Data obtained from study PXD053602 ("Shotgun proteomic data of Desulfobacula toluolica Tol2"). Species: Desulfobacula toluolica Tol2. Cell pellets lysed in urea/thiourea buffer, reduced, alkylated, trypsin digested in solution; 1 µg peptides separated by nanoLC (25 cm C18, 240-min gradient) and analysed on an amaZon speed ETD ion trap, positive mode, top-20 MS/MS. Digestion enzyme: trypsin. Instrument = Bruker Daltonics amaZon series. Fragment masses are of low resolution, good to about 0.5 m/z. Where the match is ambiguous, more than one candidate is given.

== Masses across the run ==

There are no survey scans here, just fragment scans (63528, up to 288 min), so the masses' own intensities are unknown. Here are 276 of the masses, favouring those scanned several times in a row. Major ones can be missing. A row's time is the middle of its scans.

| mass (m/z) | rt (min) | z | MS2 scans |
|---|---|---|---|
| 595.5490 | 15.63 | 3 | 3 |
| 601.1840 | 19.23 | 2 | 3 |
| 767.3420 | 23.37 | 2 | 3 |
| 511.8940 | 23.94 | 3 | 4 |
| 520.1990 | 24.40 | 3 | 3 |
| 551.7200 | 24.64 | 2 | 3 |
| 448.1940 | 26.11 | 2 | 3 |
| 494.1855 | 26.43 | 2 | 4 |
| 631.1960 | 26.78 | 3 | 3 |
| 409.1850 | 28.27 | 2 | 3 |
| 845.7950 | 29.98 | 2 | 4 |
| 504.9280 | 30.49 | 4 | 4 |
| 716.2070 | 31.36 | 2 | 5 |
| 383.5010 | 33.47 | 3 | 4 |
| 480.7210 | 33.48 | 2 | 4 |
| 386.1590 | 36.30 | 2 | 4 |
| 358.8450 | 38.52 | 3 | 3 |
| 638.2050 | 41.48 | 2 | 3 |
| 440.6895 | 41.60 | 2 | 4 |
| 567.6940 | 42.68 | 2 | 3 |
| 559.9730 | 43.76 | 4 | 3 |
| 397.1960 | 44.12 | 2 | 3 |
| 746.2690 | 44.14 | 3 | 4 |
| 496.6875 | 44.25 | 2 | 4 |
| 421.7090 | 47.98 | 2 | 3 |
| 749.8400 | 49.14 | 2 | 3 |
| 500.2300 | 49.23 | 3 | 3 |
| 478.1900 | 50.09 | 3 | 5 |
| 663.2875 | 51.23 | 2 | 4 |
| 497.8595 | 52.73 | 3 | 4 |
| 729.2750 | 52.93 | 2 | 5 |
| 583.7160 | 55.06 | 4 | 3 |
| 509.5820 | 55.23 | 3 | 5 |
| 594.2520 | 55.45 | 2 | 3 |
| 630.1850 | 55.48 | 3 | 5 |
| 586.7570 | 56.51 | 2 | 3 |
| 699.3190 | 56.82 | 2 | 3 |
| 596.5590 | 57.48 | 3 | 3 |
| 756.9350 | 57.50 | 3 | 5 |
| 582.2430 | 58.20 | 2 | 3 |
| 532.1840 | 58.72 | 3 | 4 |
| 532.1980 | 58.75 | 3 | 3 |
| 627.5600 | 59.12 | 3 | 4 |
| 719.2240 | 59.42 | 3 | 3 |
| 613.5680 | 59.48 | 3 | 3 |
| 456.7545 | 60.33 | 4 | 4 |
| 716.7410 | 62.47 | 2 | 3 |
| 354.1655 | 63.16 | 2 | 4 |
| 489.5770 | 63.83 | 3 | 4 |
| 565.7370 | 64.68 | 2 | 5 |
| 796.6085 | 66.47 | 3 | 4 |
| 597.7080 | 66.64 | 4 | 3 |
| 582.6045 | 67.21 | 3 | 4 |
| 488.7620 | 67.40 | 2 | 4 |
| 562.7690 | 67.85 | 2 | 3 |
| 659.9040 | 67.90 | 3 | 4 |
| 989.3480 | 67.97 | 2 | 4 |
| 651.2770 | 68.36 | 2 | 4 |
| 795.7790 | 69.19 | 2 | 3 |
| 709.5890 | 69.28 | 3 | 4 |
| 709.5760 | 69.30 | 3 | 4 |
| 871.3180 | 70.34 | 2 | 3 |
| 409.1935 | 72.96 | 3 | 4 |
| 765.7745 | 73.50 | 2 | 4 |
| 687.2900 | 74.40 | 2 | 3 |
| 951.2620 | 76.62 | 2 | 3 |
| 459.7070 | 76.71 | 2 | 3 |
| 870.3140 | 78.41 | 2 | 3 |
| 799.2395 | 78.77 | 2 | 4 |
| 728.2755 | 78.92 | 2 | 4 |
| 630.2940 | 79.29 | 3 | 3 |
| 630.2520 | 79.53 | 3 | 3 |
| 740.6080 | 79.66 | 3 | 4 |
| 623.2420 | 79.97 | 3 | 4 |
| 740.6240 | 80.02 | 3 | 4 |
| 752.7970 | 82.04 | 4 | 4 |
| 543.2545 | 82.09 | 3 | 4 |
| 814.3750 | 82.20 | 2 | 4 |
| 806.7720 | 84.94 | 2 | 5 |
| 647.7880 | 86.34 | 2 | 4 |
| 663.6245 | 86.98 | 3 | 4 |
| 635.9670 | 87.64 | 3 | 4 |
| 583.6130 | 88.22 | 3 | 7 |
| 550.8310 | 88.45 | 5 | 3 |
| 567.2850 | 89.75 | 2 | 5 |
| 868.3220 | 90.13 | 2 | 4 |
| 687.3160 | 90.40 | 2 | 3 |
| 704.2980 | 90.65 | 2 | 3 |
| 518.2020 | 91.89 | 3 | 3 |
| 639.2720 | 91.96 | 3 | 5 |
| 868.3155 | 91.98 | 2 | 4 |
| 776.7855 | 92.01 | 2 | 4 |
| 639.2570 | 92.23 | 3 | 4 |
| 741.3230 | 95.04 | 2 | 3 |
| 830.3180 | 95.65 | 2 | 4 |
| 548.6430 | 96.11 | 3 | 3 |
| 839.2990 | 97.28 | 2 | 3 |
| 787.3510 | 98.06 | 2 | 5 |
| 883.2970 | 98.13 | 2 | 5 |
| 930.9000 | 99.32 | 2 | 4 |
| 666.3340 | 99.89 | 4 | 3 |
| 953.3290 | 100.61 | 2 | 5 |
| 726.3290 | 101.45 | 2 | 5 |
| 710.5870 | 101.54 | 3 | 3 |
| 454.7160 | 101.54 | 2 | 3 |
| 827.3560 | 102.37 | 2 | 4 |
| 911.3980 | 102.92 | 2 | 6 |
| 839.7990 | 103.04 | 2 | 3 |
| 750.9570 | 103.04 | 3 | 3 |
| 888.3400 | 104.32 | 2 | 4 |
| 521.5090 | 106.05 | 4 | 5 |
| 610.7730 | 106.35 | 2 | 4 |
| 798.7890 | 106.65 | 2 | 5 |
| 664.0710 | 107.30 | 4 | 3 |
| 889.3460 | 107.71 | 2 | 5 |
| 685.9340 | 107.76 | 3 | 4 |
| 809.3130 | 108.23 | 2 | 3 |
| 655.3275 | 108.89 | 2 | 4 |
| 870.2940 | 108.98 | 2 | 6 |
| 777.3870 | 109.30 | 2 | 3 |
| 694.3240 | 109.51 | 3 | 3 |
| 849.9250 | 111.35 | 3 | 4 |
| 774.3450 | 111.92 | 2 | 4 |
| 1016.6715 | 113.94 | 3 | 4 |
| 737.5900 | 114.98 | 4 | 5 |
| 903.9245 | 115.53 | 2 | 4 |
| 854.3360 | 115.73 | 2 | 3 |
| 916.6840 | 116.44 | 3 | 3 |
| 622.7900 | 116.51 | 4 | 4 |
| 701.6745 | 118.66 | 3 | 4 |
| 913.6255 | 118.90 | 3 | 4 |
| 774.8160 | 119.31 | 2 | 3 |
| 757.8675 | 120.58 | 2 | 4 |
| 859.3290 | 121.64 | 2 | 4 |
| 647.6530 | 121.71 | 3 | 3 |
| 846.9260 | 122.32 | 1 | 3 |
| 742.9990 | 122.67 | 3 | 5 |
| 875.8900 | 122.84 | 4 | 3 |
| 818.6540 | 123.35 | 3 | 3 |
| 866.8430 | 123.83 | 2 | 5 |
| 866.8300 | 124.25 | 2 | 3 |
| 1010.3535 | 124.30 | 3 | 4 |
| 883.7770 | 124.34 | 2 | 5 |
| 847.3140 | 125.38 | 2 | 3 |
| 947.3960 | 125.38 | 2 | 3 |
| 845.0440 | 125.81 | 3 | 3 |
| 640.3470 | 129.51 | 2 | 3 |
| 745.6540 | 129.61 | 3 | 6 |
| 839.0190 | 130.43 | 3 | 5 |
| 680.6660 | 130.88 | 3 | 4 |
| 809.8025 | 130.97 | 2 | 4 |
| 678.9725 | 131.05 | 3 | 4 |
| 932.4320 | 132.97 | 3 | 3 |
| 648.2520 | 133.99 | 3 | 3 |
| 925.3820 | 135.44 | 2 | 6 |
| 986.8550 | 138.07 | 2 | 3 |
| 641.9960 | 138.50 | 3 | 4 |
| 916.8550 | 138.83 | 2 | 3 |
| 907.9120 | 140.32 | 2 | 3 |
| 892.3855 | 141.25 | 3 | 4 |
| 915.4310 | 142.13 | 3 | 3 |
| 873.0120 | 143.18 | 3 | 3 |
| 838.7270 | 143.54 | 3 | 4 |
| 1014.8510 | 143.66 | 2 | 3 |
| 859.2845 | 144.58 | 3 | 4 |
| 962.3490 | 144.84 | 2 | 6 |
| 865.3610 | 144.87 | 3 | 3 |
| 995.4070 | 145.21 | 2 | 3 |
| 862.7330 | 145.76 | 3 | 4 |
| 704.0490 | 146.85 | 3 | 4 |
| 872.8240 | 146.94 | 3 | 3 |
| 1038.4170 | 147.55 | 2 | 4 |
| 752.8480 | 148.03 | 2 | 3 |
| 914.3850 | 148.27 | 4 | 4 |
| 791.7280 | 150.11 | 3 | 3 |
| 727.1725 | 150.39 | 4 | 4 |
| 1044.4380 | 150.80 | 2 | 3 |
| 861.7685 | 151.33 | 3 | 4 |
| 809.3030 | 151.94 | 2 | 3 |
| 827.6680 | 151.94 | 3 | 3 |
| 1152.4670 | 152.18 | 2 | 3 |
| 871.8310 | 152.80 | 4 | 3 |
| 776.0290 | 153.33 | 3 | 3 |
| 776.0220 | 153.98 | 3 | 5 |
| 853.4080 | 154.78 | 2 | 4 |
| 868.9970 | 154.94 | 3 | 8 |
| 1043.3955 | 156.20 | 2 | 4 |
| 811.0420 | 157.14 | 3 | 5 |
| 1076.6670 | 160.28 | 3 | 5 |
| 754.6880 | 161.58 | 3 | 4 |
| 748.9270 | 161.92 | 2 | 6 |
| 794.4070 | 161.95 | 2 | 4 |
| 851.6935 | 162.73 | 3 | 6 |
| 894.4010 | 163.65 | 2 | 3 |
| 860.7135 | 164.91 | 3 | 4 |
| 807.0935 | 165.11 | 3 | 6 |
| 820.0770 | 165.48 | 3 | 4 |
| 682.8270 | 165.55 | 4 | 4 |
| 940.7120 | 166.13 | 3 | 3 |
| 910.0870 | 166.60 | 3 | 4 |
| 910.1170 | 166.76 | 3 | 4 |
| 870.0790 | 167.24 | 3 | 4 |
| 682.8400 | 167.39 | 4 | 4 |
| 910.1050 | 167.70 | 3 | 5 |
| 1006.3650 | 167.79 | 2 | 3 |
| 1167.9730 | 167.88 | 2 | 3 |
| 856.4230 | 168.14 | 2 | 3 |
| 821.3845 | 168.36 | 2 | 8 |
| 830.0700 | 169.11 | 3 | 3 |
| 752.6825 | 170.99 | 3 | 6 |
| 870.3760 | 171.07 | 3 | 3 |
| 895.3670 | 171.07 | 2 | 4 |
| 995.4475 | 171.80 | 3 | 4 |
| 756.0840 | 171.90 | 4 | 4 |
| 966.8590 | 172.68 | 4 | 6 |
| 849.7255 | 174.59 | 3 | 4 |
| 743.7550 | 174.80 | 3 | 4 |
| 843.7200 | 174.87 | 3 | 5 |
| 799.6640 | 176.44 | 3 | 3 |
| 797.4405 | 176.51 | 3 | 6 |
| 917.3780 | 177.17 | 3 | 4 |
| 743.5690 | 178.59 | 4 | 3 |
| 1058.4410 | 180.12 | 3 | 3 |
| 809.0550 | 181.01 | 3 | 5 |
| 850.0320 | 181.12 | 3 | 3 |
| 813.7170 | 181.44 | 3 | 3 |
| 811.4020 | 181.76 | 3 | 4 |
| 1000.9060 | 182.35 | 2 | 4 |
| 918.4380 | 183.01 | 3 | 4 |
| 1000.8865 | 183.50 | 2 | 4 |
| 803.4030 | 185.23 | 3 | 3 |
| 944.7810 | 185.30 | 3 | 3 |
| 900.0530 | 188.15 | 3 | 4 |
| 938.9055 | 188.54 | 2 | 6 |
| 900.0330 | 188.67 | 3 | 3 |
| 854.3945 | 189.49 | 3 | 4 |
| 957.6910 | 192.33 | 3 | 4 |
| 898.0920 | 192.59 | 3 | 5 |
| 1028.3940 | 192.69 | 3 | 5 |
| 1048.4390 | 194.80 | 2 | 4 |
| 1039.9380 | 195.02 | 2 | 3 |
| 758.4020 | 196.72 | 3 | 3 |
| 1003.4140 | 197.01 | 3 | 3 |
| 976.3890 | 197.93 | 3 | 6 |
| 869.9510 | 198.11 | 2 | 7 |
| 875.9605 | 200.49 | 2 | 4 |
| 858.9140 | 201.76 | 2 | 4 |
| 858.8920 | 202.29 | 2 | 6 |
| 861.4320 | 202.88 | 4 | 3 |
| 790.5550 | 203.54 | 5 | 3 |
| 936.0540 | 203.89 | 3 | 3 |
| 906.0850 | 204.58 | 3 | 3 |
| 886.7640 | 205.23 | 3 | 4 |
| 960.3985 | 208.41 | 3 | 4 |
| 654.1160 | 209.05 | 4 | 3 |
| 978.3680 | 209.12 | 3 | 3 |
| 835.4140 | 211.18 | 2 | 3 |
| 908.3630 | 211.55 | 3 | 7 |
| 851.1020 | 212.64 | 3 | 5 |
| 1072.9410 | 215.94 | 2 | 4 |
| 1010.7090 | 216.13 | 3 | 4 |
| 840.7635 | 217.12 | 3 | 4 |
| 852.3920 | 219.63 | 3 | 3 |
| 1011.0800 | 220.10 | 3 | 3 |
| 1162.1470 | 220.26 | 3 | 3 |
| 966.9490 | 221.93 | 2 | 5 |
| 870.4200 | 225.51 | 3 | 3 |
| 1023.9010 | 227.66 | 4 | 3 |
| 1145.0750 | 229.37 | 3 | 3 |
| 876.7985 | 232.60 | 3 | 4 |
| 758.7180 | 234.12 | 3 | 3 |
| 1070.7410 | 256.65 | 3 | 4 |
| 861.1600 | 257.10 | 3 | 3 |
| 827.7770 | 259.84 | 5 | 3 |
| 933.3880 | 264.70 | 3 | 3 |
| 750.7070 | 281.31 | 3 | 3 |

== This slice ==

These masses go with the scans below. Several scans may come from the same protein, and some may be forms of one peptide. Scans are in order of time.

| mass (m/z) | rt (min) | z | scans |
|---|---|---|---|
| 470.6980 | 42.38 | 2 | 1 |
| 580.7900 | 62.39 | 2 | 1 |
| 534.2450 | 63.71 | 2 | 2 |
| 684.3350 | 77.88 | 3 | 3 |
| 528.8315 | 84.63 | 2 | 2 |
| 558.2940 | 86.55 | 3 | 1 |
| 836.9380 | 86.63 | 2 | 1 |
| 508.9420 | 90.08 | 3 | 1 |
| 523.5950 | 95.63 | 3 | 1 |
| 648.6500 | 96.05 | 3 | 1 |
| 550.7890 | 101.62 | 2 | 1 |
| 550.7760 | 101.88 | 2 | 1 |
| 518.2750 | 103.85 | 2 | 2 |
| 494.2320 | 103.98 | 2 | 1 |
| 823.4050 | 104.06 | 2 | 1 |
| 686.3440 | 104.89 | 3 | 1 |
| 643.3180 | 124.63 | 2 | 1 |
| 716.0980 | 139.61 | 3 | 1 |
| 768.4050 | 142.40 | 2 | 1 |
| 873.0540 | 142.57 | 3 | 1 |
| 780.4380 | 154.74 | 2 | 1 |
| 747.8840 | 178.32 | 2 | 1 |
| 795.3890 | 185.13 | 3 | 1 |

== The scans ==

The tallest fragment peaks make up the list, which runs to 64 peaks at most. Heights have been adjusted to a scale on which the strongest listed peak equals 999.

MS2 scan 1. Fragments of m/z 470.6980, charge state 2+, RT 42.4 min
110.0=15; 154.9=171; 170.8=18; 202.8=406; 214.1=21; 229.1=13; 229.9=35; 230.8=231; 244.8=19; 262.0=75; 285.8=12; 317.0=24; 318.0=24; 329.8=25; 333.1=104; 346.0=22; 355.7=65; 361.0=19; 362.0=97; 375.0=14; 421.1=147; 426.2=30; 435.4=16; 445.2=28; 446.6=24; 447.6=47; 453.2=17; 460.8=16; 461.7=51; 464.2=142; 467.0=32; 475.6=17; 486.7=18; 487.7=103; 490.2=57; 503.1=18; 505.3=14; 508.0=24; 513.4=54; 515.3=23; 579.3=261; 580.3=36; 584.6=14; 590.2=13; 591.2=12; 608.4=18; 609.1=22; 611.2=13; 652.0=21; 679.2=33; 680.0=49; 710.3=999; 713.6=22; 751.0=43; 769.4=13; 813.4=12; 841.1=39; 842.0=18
ID: VMMDMASR
Reliability: high, 99%
Ion assignments:
710.3: y6
202.8: a2
579.3: y5
230.8: b2
421.1: y7 2+
464.2: y4
333.1: y3
362.0: b3
262.0: y2
355.7: y6 2+
461.7: prec-H2O 2+
841.1: y7
580.3: y5 iso1
679.2: b6
842.0: y7 iso1

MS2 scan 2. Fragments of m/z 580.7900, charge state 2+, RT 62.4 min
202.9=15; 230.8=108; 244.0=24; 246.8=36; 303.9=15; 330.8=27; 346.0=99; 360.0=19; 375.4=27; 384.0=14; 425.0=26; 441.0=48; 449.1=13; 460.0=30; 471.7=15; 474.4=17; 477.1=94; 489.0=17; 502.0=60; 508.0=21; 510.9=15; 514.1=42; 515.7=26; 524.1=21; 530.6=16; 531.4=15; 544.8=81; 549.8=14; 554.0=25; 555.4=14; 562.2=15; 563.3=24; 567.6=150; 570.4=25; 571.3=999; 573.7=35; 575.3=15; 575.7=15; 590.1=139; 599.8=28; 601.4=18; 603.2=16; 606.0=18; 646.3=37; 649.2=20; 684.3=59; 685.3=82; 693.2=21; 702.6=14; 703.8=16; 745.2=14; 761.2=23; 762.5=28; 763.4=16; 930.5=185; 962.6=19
ID: TEDMIPVAER
Reliability: high, 99%
Ion assignments:
571.3: y5
930.5: y8
590.1: b5
230.8: b2
346.0: b3
477.1: b4
684.3: y6

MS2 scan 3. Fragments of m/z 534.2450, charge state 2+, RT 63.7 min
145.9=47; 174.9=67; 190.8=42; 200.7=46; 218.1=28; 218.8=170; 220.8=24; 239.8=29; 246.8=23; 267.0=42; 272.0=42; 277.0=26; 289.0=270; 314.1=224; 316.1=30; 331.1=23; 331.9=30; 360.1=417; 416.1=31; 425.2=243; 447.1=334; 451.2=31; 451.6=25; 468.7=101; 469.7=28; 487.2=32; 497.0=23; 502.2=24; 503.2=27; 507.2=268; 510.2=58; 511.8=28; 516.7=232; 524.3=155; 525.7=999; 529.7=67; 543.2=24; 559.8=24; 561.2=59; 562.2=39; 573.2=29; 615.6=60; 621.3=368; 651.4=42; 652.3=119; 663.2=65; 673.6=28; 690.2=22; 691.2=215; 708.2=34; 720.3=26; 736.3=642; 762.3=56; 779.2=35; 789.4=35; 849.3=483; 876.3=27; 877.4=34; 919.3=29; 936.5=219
ID: MSIDNFANR
Reliability: high, 99%
Ion assignments:
525.7: prec-H2O 2+
736.3: y6
849.3: y7
360.1: y3
621.3: y5
447.1: b4
289.0: y2
507.2: y4
425.2: y7 2+
314.1: b3-H2O
936.5: y8
691.2: b6-NH3
468.7: y8 2+
561.2: b5
762.3: b7-NH3
779.2: b7
708.2: b6
876.3: b8-NH3
543.2: b5-H2O
690.2: b6-H2O

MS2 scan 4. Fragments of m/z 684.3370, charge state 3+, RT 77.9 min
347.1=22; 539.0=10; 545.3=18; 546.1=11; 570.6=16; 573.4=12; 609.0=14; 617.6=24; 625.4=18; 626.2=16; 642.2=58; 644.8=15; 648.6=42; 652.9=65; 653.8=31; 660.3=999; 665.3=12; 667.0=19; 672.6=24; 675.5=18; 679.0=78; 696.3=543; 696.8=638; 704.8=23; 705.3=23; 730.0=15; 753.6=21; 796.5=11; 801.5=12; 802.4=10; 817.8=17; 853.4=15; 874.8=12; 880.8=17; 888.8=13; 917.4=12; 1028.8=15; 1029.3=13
ID: TSDLKDPHENLNNLLATR
Reliability: high, 99%
Ion assignments:
660.3: b6
696.8: y12 2+
642.2: b6-H2O
347.1: y3

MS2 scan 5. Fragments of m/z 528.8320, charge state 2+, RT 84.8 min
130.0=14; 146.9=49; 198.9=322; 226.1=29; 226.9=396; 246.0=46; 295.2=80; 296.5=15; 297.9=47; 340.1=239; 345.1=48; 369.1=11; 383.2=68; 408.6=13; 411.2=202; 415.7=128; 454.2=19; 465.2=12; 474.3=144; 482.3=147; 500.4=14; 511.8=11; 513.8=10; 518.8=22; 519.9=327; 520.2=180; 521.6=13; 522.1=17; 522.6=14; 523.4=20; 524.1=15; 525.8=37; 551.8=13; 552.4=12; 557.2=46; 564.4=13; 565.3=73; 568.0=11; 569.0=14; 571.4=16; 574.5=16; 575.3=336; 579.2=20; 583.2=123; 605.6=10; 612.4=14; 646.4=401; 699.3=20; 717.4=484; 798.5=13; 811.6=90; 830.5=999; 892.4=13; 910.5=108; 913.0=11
ID: ILLAATEVVK
Reliability: high, 99%
Ion assignments:
830.5: y8
717.4: y7
646.4: y6
226.9: b2
575.3: y5
519.9: prec-H2O 2+
198.9: a2
340.1: b3
411.2: b4
482.3: b5
474.3: y4
415.7: y8 2+
583.2: b6
910.5: b9
811.6: b8
565.3: b6-H2O
383.2: a4
146.9: y1
345.1: y3
557.2: y5-H2O
246.0: y2

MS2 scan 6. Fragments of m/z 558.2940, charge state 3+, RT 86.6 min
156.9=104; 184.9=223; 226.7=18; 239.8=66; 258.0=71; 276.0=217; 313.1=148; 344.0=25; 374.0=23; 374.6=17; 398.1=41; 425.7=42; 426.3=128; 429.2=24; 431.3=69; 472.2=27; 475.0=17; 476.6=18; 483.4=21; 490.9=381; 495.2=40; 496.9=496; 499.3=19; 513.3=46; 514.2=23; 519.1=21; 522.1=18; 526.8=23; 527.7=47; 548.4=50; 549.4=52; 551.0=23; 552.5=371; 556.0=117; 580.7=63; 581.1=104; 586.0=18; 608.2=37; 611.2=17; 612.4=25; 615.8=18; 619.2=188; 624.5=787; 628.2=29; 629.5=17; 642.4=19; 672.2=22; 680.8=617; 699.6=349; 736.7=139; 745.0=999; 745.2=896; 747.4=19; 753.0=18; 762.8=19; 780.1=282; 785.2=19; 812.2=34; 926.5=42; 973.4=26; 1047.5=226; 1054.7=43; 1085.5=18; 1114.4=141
ID: LAQISLWNKPMDEK
Reliability: high, 99%
Ion assignments:
745.0: y12 2+
624.5: y10 2+
680.8: y11 2+
496.9: y12 3+
552.5: prec-H2O 3+
699.6: b12 2+
780.1: y13 2+
1047.5: y8
184.9: b2
276.0: y2
619.2: y5
313.1: b3
426.3: b4
581.1: y9 2+
156.9: a2 or b3 2+
258.0: y2-H2O
431.3: y7 2+
527.7: b9 2+
513.3: b5
1054.7: b9
926.5: b8
495.2: b5-H2O
812.2: b7

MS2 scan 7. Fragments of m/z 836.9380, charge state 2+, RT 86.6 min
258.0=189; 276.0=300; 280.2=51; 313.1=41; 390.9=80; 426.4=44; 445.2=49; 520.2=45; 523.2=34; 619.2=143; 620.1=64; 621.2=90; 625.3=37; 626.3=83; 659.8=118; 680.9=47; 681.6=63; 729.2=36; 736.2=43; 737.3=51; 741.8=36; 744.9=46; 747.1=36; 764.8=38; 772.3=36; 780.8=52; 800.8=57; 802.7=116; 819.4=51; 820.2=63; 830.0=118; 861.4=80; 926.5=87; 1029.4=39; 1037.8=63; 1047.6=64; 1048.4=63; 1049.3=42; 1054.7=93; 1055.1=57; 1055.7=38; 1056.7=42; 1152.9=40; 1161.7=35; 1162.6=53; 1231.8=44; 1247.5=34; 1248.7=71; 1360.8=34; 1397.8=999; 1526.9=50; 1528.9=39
The same neutral mass as scan 6, in a different charge state and at about the same time. Recurring here: scan 6's b4, b8, b9, y2, y5, y8, y11 2+ and y12 2+.
ID: LAQISLWNKPMDEK
Reliability: high, 99%
Ion assignments:
1397.8: b12
276.0: y2
258.0: y2-H2O
619.2: y5
1054.7: b9
926.5: b8
626.3: b6
390.9: y3
861.4: y7
620.1: y5 iso1
1047.6: y8
680.9: y11 2+
744.9: y12 2+
426.4: b4
313.1: b3
1029.4: y8-H2O
729.2: y6-H2O
747.1: y6
1247.5: y10
1360.8: y11

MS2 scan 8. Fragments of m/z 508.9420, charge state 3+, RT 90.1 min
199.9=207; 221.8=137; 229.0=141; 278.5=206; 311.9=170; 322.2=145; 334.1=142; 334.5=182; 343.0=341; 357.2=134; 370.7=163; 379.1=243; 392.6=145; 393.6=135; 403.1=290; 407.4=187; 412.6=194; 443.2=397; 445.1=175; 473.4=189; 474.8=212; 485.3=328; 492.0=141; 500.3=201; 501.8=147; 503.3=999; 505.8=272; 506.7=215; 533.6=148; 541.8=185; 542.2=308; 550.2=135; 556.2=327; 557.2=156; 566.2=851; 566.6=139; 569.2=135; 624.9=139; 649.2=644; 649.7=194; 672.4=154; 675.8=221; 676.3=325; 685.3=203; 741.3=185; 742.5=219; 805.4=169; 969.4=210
ID: NIDREIVEIMHR
Reliability: high, 99%
Ion assignments:
503.3: prec-H2O 3+
649.2: y10 2+
443.2: y3
343.0: b3 or y8 3+
485.3: b8 2+
556.2: y4
542.2: b9 2+
675.8: b11 2+
969.4: b8
685.3: y5
741.3: b6
557.2: y4 iso1
392.6: y6 2+

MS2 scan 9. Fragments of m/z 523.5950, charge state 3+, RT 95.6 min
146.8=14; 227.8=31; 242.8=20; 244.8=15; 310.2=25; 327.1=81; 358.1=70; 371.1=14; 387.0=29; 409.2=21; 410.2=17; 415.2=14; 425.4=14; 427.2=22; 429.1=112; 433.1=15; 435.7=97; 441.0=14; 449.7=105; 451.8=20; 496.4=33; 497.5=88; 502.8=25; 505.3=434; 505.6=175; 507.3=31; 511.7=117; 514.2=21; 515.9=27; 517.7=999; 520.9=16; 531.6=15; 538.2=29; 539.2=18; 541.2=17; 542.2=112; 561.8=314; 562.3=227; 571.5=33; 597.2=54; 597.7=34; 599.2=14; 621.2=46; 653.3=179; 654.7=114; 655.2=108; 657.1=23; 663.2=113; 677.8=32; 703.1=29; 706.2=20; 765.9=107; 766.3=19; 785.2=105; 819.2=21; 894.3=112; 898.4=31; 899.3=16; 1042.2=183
ID: EMDALDKIDEVYK
Reliability: high, 99%
Ion assignments:
517.7: prec-H2O 3+
505.3: y8 2+
561.8: y9 2+
653.3: y5
654.7: y11 2+
894.3: y7
429.1: b4-H2O
542.2: b5-H2O
785.2: b7-H2O
449.7: b8-H2O 2+
327.1: y5 2+
358.1: b3-H2O
597.2: y10 2+
621.2: b11-H2O 2+
898.4: b8-H2O
507.3: b9-H2O 2+
538.2: y4
310.2: y2
657.1: b6-H2O
409.2: y3
766.3: y6

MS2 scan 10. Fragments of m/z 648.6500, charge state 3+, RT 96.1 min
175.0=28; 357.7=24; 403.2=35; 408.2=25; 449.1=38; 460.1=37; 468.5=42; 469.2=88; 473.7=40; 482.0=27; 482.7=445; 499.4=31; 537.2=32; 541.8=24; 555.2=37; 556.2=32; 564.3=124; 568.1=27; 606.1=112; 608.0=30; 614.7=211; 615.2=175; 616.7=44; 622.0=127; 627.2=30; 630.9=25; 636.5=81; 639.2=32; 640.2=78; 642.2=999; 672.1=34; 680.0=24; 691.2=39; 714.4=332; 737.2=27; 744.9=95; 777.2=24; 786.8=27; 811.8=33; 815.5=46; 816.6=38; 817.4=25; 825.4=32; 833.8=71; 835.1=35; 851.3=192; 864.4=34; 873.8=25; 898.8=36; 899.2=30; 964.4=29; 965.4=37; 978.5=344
ID: HSWDNPNIYTPEVIEK as its M+2 isotope
Reliability: high, 99%
Ion assignments:
642.2: prec-H2O 3+
482.7: b8 2+
978.5: y8
714.4: y6
614.7: b10 2+
851.3: b7
564.3: b9 2+
606.1: b10-H2O 2+ or b10-NH3 2+
640.2: b5
815.5: y7
964.4: b8
737.2: b6
408.2: y7 2+
357.7: y6 2+

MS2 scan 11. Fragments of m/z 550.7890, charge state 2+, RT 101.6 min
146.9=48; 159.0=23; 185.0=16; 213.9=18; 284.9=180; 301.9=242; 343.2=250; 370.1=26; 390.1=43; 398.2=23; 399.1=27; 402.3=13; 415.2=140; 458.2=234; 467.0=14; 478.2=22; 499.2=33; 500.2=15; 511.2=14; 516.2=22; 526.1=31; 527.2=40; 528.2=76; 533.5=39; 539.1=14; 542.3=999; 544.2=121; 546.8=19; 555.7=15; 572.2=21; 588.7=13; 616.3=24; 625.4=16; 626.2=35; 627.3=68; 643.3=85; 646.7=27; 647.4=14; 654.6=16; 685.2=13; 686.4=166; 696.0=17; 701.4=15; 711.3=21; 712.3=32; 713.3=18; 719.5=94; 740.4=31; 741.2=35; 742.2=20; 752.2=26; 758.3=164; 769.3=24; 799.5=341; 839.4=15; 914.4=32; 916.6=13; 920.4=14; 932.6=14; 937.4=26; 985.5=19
ID: WDLEVDPVK
Reliability: high, 99%
Ion assignments:
799.5: y7
343.2: y3
301.9: b2
458.2: y4
686.4: y6
758.3: b6
415.2: b3
544.2: b4
643.3: b5
146.9: y1
914.4: y8
740.4: b6-H2O
526.1: b4-H2O
937.4: b8-NH3
516.2: a4

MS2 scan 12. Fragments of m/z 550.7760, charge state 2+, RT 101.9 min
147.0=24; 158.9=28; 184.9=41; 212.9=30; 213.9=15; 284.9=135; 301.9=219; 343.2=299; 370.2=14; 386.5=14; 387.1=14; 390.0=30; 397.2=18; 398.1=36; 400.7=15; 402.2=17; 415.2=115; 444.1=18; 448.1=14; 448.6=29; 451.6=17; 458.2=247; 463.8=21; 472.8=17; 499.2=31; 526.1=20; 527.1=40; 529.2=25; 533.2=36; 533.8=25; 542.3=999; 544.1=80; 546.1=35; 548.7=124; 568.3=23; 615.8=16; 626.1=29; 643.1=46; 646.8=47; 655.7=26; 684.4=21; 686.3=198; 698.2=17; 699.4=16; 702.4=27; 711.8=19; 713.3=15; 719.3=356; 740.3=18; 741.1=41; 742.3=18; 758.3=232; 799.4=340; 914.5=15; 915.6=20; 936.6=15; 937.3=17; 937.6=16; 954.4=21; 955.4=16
Same precursor as scan 11 and at about the same time. Shared peaks include scan 11's b3, b4, b6, y1, y3, y4, y6 and y7.
ID: WDLEVDPVK
Reliability: high, 99%
Ion assignments:
799.4: y7
343.2: y3
458.2: y4
758.3: b6
301.9: b2
686.3: y6
415.2: b3
544.1: b4
147.0: y1
954.4: b8
526.1: b4-H2O
955.4: b8 iso1

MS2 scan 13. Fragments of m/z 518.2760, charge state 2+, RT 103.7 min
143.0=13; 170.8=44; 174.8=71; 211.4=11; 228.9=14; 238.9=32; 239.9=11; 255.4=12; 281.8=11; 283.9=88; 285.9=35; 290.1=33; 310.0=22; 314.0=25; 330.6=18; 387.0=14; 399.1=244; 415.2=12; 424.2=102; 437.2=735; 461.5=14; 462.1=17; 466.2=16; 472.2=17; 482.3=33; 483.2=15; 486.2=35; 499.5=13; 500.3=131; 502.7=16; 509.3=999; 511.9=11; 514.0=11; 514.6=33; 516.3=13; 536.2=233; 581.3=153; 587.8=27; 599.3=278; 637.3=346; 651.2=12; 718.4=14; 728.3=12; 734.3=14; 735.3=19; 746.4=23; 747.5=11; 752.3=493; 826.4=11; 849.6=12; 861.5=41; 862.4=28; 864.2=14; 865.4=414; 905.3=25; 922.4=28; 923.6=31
ID: LGIDTVFDR
Reliability: high, 99%
Ion assignments:
509.3: prec-H2O 2+
437.2: y3
752.3: y6
865.4: y7
637.3: y5
599.3: b6
399.1: b4
536.2: y4
581.3: b6-H2O
500.3: b5
424.2: y7-H2O 2+
283.9: b3
861.5: b8
290.1: y2
482.3: b5-H2O
922.4: y8
862.4: b8 iso1
905.3: y8-NH3
746.4: b7
747.5: b7 iso1

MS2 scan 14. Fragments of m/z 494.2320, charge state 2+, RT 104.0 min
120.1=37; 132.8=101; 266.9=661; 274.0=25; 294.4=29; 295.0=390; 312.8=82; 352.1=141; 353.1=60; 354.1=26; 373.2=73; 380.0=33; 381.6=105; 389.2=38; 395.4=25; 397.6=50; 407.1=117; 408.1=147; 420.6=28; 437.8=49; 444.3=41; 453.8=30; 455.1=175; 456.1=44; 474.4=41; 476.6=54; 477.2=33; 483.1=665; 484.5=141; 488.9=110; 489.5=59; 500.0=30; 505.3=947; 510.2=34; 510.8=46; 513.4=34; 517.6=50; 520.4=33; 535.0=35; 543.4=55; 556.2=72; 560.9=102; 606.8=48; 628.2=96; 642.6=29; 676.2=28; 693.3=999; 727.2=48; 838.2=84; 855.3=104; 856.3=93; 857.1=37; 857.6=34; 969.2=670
ID: FFGMPFKN
Reliability: high, 99%
Ion assignments:
693.3: y6
505.3: y4
483.1: b4
266.9: a2
295.0: b2
455.1: a4
408.1: y3
352.1: b3
855.3: b7
132.8: y1
838.2: b7-NH3
727.2: b6
676.2: y6-NH3
420.6: y7 2+

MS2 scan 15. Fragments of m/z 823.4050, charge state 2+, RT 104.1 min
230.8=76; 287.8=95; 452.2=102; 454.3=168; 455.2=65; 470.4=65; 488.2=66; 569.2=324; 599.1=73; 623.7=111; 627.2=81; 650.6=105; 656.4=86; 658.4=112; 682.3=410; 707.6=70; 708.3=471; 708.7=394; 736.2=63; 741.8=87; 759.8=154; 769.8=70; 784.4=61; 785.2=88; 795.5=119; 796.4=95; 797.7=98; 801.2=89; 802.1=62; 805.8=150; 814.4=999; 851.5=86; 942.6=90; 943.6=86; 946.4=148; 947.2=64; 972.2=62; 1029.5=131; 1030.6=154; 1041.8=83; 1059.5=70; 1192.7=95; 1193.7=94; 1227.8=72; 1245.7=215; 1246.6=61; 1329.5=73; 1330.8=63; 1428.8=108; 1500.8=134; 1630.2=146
ID: TEGLSESFILDHVAK
Reliability: high, 99%
Ion assignments:
814.4: prec-H2O 2+
708.3: y13 2+
682.3: y6
569.2: y5
1245.7: y11
454.3: y4
946.4: b9-H2O
1029.5: y9
795.5: y7
623.7: y11 2+
1428.8: b13
287.8: b3
1192.7: b11
942.6: y8
851.5: b8
599.1: b6-H2O
1329.5: b12
1227.8: y11-H2O
1059.5: b10-H2O
488.2: b5
470.4: b5-H2O
455.2: y4 iso1
1246.6: y11 iso1

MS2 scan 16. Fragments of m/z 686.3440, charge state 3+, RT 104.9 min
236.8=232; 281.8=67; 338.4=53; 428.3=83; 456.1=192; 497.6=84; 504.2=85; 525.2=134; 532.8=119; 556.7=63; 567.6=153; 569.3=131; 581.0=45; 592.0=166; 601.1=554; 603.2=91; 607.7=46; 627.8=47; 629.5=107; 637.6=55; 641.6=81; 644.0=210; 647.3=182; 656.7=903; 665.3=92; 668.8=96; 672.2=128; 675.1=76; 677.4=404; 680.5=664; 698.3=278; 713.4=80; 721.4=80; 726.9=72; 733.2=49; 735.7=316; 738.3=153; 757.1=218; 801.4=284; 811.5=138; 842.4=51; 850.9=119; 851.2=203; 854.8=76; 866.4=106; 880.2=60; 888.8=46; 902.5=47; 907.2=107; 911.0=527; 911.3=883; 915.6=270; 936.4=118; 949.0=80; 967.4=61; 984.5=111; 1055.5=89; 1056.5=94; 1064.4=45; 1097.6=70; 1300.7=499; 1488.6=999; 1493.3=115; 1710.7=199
ID: AGVEVIEGTHPYKPDNIFA
Reliability: high, 99%
Ion assignments:
1488.6: y13
656.7: b18 3+
911.3: b17 2+
601.1: y10 2+
801.4: y14 2+
698.3: b7
915.6: y16 2+
644.0: y17 3+
851.2: y15 2+
456.1: b5
738.3: b8-NH3
567.6: y15 3+
569.3: b6
532.8: y9 2+
984.5: b18 2+ or y18-H2O 2+
497.6: b10 2+
854.8: b16 2+
967.4: y8
627.8: b12 2+
607.7: b17 3+
1064.4: y9

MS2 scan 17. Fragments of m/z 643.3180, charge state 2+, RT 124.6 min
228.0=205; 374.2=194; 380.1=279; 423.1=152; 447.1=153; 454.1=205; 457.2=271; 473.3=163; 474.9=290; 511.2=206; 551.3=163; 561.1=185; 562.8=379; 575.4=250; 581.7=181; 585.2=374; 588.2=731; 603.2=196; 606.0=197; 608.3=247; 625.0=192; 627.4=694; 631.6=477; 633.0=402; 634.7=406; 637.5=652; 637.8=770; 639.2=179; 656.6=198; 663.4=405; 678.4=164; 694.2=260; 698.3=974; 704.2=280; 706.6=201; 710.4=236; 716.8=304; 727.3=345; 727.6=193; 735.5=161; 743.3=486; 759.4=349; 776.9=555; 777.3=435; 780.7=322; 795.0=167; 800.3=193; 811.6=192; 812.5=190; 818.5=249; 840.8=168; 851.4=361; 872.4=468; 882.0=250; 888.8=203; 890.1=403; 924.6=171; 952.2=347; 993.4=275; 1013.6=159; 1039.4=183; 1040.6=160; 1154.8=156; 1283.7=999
ID: MDDIIFQEFK
Reliability: high, 99%
Ion assignments:
698.3: y5
588.2: b5
474.9: b4
457.2: b4-H2O
1039.4: y8
924.6: y7
551.3: y4
735.5: b6
447.1: a4
423.1: y3

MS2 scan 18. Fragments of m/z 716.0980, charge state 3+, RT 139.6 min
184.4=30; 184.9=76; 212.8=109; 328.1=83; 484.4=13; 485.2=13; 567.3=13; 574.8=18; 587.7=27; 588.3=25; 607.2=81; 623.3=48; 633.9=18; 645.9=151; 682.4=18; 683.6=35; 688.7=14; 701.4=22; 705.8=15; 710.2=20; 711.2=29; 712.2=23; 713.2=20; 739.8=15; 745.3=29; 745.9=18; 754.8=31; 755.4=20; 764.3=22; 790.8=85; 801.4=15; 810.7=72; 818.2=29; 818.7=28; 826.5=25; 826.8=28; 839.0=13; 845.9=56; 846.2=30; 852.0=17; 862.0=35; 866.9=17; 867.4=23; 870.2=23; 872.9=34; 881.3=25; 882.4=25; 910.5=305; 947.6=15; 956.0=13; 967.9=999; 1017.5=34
ID: IVDPAAAELALIAGQKPVITR
Reliability: fairly high, 90%
Ion assignments:
967.9: y19 2+
910.5: y18 2+
645.9: y19 3+
790.8: y15 2+
328.1: b3
607.2: y18 3+
754.8: y14 2+

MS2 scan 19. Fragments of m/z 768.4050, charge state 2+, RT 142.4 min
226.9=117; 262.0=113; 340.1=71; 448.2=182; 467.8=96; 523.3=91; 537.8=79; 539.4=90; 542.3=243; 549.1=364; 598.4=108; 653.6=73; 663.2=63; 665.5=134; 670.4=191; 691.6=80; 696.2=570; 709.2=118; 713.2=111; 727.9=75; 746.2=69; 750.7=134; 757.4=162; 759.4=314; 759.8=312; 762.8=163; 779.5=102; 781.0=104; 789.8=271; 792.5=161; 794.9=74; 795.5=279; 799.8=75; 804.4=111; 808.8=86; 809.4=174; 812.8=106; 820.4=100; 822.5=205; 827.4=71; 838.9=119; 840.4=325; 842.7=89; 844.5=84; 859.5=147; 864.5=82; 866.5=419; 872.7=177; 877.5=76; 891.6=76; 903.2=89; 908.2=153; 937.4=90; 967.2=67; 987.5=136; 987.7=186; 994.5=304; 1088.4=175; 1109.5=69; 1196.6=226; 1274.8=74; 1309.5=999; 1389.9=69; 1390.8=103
ID: IIISDGAGLFTWDK
Reliability: high, 99%
Ion assignments:
1309.5: y12
696.2: y5
866.5: y7
549.1: y4
840.4: b9
759.4: prec-H2O 2+
994.5: y9
542.3: b5
1196.6: y11
822.5: b9-H2O
670.4: b7
987.7: b10
448.2: y3
1088.4: b11
809.4: y6
709.2: b8-H2O
226.9: b2
262.0: y2
937.4: y8
1274.8: b12
340.1: b3
1389.9: b13
1109.5: y10

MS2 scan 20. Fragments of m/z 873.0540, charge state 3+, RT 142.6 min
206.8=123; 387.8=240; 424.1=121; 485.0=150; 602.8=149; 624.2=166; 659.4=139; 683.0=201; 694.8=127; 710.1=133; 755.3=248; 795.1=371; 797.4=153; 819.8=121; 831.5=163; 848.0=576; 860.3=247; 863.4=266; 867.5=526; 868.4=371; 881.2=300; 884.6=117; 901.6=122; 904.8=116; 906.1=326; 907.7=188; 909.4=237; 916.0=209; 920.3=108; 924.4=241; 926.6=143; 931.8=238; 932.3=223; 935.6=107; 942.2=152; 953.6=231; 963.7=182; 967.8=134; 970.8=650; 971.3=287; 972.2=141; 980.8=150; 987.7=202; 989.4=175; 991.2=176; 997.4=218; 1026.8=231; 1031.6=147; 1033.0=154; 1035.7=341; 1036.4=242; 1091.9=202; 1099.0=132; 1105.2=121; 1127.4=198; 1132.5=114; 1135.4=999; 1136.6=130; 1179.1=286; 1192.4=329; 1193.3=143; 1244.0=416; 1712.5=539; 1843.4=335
ID: YAISLEMDPDSHFNEIMAEYNK
Reliability: high, 99%
Ion assignments:
1135.4: b10 or y19 2+
970.8: y16 2+
848.0: y14 2+
867.5: prec-H2O 3+
795.1: y20 3+
1035.7: y17 2+
1192.4: y20 2+
1179.1: b20 2+
755.3: y6
931.8: b16 2+
997.4: y8 or b17 2+
1091.9: y18 2+
624.2: y5
1033.0: b18 2+
602.8: b11-H2O 2+
659.4: b6-H2O
424.1: y3

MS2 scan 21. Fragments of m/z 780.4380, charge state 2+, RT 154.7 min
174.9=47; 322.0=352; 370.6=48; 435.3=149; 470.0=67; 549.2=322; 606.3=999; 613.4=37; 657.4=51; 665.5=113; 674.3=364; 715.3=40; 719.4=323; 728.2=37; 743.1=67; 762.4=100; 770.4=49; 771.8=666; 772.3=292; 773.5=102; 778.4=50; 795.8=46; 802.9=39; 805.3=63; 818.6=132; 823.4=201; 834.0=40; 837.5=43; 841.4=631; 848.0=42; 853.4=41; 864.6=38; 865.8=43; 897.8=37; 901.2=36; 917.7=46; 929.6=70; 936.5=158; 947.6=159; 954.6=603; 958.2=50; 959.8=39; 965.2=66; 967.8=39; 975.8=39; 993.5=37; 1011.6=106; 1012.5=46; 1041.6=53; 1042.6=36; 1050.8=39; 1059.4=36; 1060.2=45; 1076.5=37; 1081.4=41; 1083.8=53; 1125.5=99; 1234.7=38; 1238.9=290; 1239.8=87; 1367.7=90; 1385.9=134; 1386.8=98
ID: VLIGTEEVLGNIFR
Reliability: high, 99%
Ion assignments:
606.3: y5
771.8: prec-H2O 2+
841.4: b8
954.6: b9
674.3: y12 2+
322.0: y2
719.4: y6
549.2: y4
772.3: prec-NH3 2+
1238.9: b12
823.4: b8-H2O
947.6: y8
936.5: b9-H2O
435.3: y3
1385.9: b13
818.6: y7
665.5: y12-H2O 2+
1011.6: b10
1125.5: b11
1386.8: b13 iso1
1367.7: b13-H2O
1239.8: b12 iso1
929.6: y8-H2O
1012.5: b10 iso1
1234.7: y11
1076.5: y9
613.4: b6
993.5: b10-H2O

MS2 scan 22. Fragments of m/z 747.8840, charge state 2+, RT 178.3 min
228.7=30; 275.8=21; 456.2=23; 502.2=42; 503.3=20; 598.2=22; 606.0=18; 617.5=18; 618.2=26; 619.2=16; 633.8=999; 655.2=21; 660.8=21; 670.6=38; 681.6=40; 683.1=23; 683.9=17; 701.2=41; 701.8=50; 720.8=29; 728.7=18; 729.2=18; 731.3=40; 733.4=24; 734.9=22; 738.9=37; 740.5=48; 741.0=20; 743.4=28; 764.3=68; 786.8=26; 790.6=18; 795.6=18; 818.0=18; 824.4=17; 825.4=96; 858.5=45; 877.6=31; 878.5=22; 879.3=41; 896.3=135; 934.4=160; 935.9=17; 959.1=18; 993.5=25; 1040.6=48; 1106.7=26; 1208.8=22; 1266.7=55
ID: LDPEYLFDLIEK
Reliability: high, 99%
Ion assignments:
633.8: y10 2+
764.3: y6
1266.7: y10
1040.6: y8
502.2: y4
731.3: b6
738.9: prec-H2O 2+
877.6: y7
1106.7: b9
618.2: b5
993.5: b8

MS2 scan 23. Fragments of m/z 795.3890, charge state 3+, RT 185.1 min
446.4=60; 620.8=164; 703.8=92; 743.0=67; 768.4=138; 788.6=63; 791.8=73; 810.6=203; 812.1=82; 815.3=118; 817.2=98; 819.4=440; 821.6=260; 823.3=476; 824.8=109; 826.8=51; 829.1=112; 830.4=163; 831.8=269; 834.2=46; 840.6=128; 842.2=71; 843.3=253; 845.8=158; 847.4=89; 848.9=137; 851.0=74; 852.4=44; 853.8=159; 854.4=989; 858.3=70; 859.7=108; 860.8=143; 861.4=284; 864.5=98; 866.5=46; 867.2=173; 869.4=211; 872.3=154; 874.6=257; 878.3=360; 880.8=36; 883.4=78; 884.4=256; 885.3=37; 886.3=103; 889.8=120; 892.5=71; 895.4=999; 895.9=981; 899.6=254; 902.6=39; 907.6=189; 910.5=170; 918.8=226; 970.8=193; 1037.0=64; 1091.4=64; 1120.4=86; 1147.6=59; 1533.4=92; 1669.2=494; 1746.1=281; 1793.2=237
ID: not identified

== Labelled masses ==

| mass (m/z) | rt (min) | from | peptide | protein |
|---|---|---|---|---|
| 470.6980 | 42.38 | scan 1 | VMMDMASR | cdhA |
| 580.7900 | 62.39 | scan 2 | TEDMIPVAER | pycB |
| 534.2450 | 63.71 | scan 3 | MSIDNFANR | cdhA |
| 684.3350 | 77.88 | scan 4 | TSDLKDPHENLNNLLATR | Conserved uncharacterized protein (K0N4X0) |
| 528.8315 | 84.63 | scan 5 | ILLAATEVVK | cdhA |
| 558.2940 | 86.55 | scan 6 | LAQISLWNKPMDEK | Conserved uncharacterized zinc binding protein (K0NH70) |
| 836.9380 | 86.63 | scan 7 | LAQISLWNKPMDEK | Conserved uncharacterized zinc binding protein (K0NH70) |
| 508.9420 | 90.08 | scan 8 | NIDREIVEIMHR | cdhA |
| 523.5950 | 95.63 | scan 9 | EMDALDKIDEVYK | pycB |
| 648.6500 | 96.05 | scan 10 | HSWDNPNIYTPEVIEK as its M+2 isotope | ubiD6 |
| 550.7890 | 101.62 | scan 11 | WDLEVDPVK | cdhA |
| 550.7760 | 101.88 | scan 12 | WDLEVDPVK | cdhA |
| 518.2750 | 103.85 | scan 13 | LGIDTVFDR | cdhA |
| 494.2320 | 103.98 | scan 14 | FFGMPFKN | rplE |
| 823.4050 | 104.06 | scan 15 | TEGLSESFILDHVAK | thiC2 |
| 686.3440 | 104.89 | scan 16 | AGVEVIEGTHPYKPDNIFA | Conserved uncharacterized zinc binding protein (K0NH70) |
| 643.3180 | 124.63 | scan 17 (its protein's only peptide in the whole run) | MDDIIFQEFK | rho (rests on one peptide) |
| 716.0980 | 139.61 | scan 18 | IVDPAAAELALIAGQKPVITR | rplE |
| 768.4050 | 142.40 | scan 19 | IIISDGAGLFTWDK | Conserved uncharacterized protein (K0N4X0) |
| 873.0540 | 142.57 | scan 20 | YAISLEMDPDSHFNEIMAEYNK | ubiD6 |
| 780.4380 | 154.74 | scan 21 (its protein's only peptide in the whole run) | VLIGTEEVLGNIFR | Conserved uncharacterized protein (K0NRK8) (rests on one peptide) |
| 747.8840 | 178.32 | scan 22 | LDPEYLFDLIEK | thiC2 |
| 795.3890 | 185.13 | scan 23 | unknown | - |

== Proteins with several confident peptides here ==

- Scans 1, 3, 5, 8, 11, 12 and 13: 6 peptides of Carbon monoxide dehydrogenase (cdhA, K0NEL0). These scans cover residues 40-48, 213-224, 414-422, 555-564, 633-641 and 666-673 of its 678 residues.
- Scans 2 and 9: 2 peptides of PycB: pyruvate carboxylase, subunit B (pycB, K0NAT6). These scans cover residues 46-55 and 340-352 of its 672 residues.
- Scans 4 and 19: 2 peptides of Conserved uncharacterized protein (TOL2_C09990, K0N4X0). These scans cover residues 114-145 of its 153 residues.
- Scans 6, 7 and 16: 2 peptides of Conserved uncharacterized zinc binding protein (TOL2_C10430, K0NH70). These scans cover residues 62-75 and 103-121 of its 121 residues.
- Scans 10 and 20: 2 peptides of UbiD6: 3-octaprenyl-4-hydroxybenzoate carboxy-lyase (ubiD6, K0NQ97). These scans cover residues 71-92 and 458-473 of its 485 residues.
- Scans 14 and 18: 2 peptides of Large ribosomal subunit protein uL5 (rplE, K0NNM7). These scans cover residues 49-69 and 172-179 of its 179 residues.
- Scans 15 and 22: 2 peptides of Phosphomethylpyrimidine synthase (thiC2, K0NNC3). These scans cover residues 23-37 and 141-152 of its 434 residues.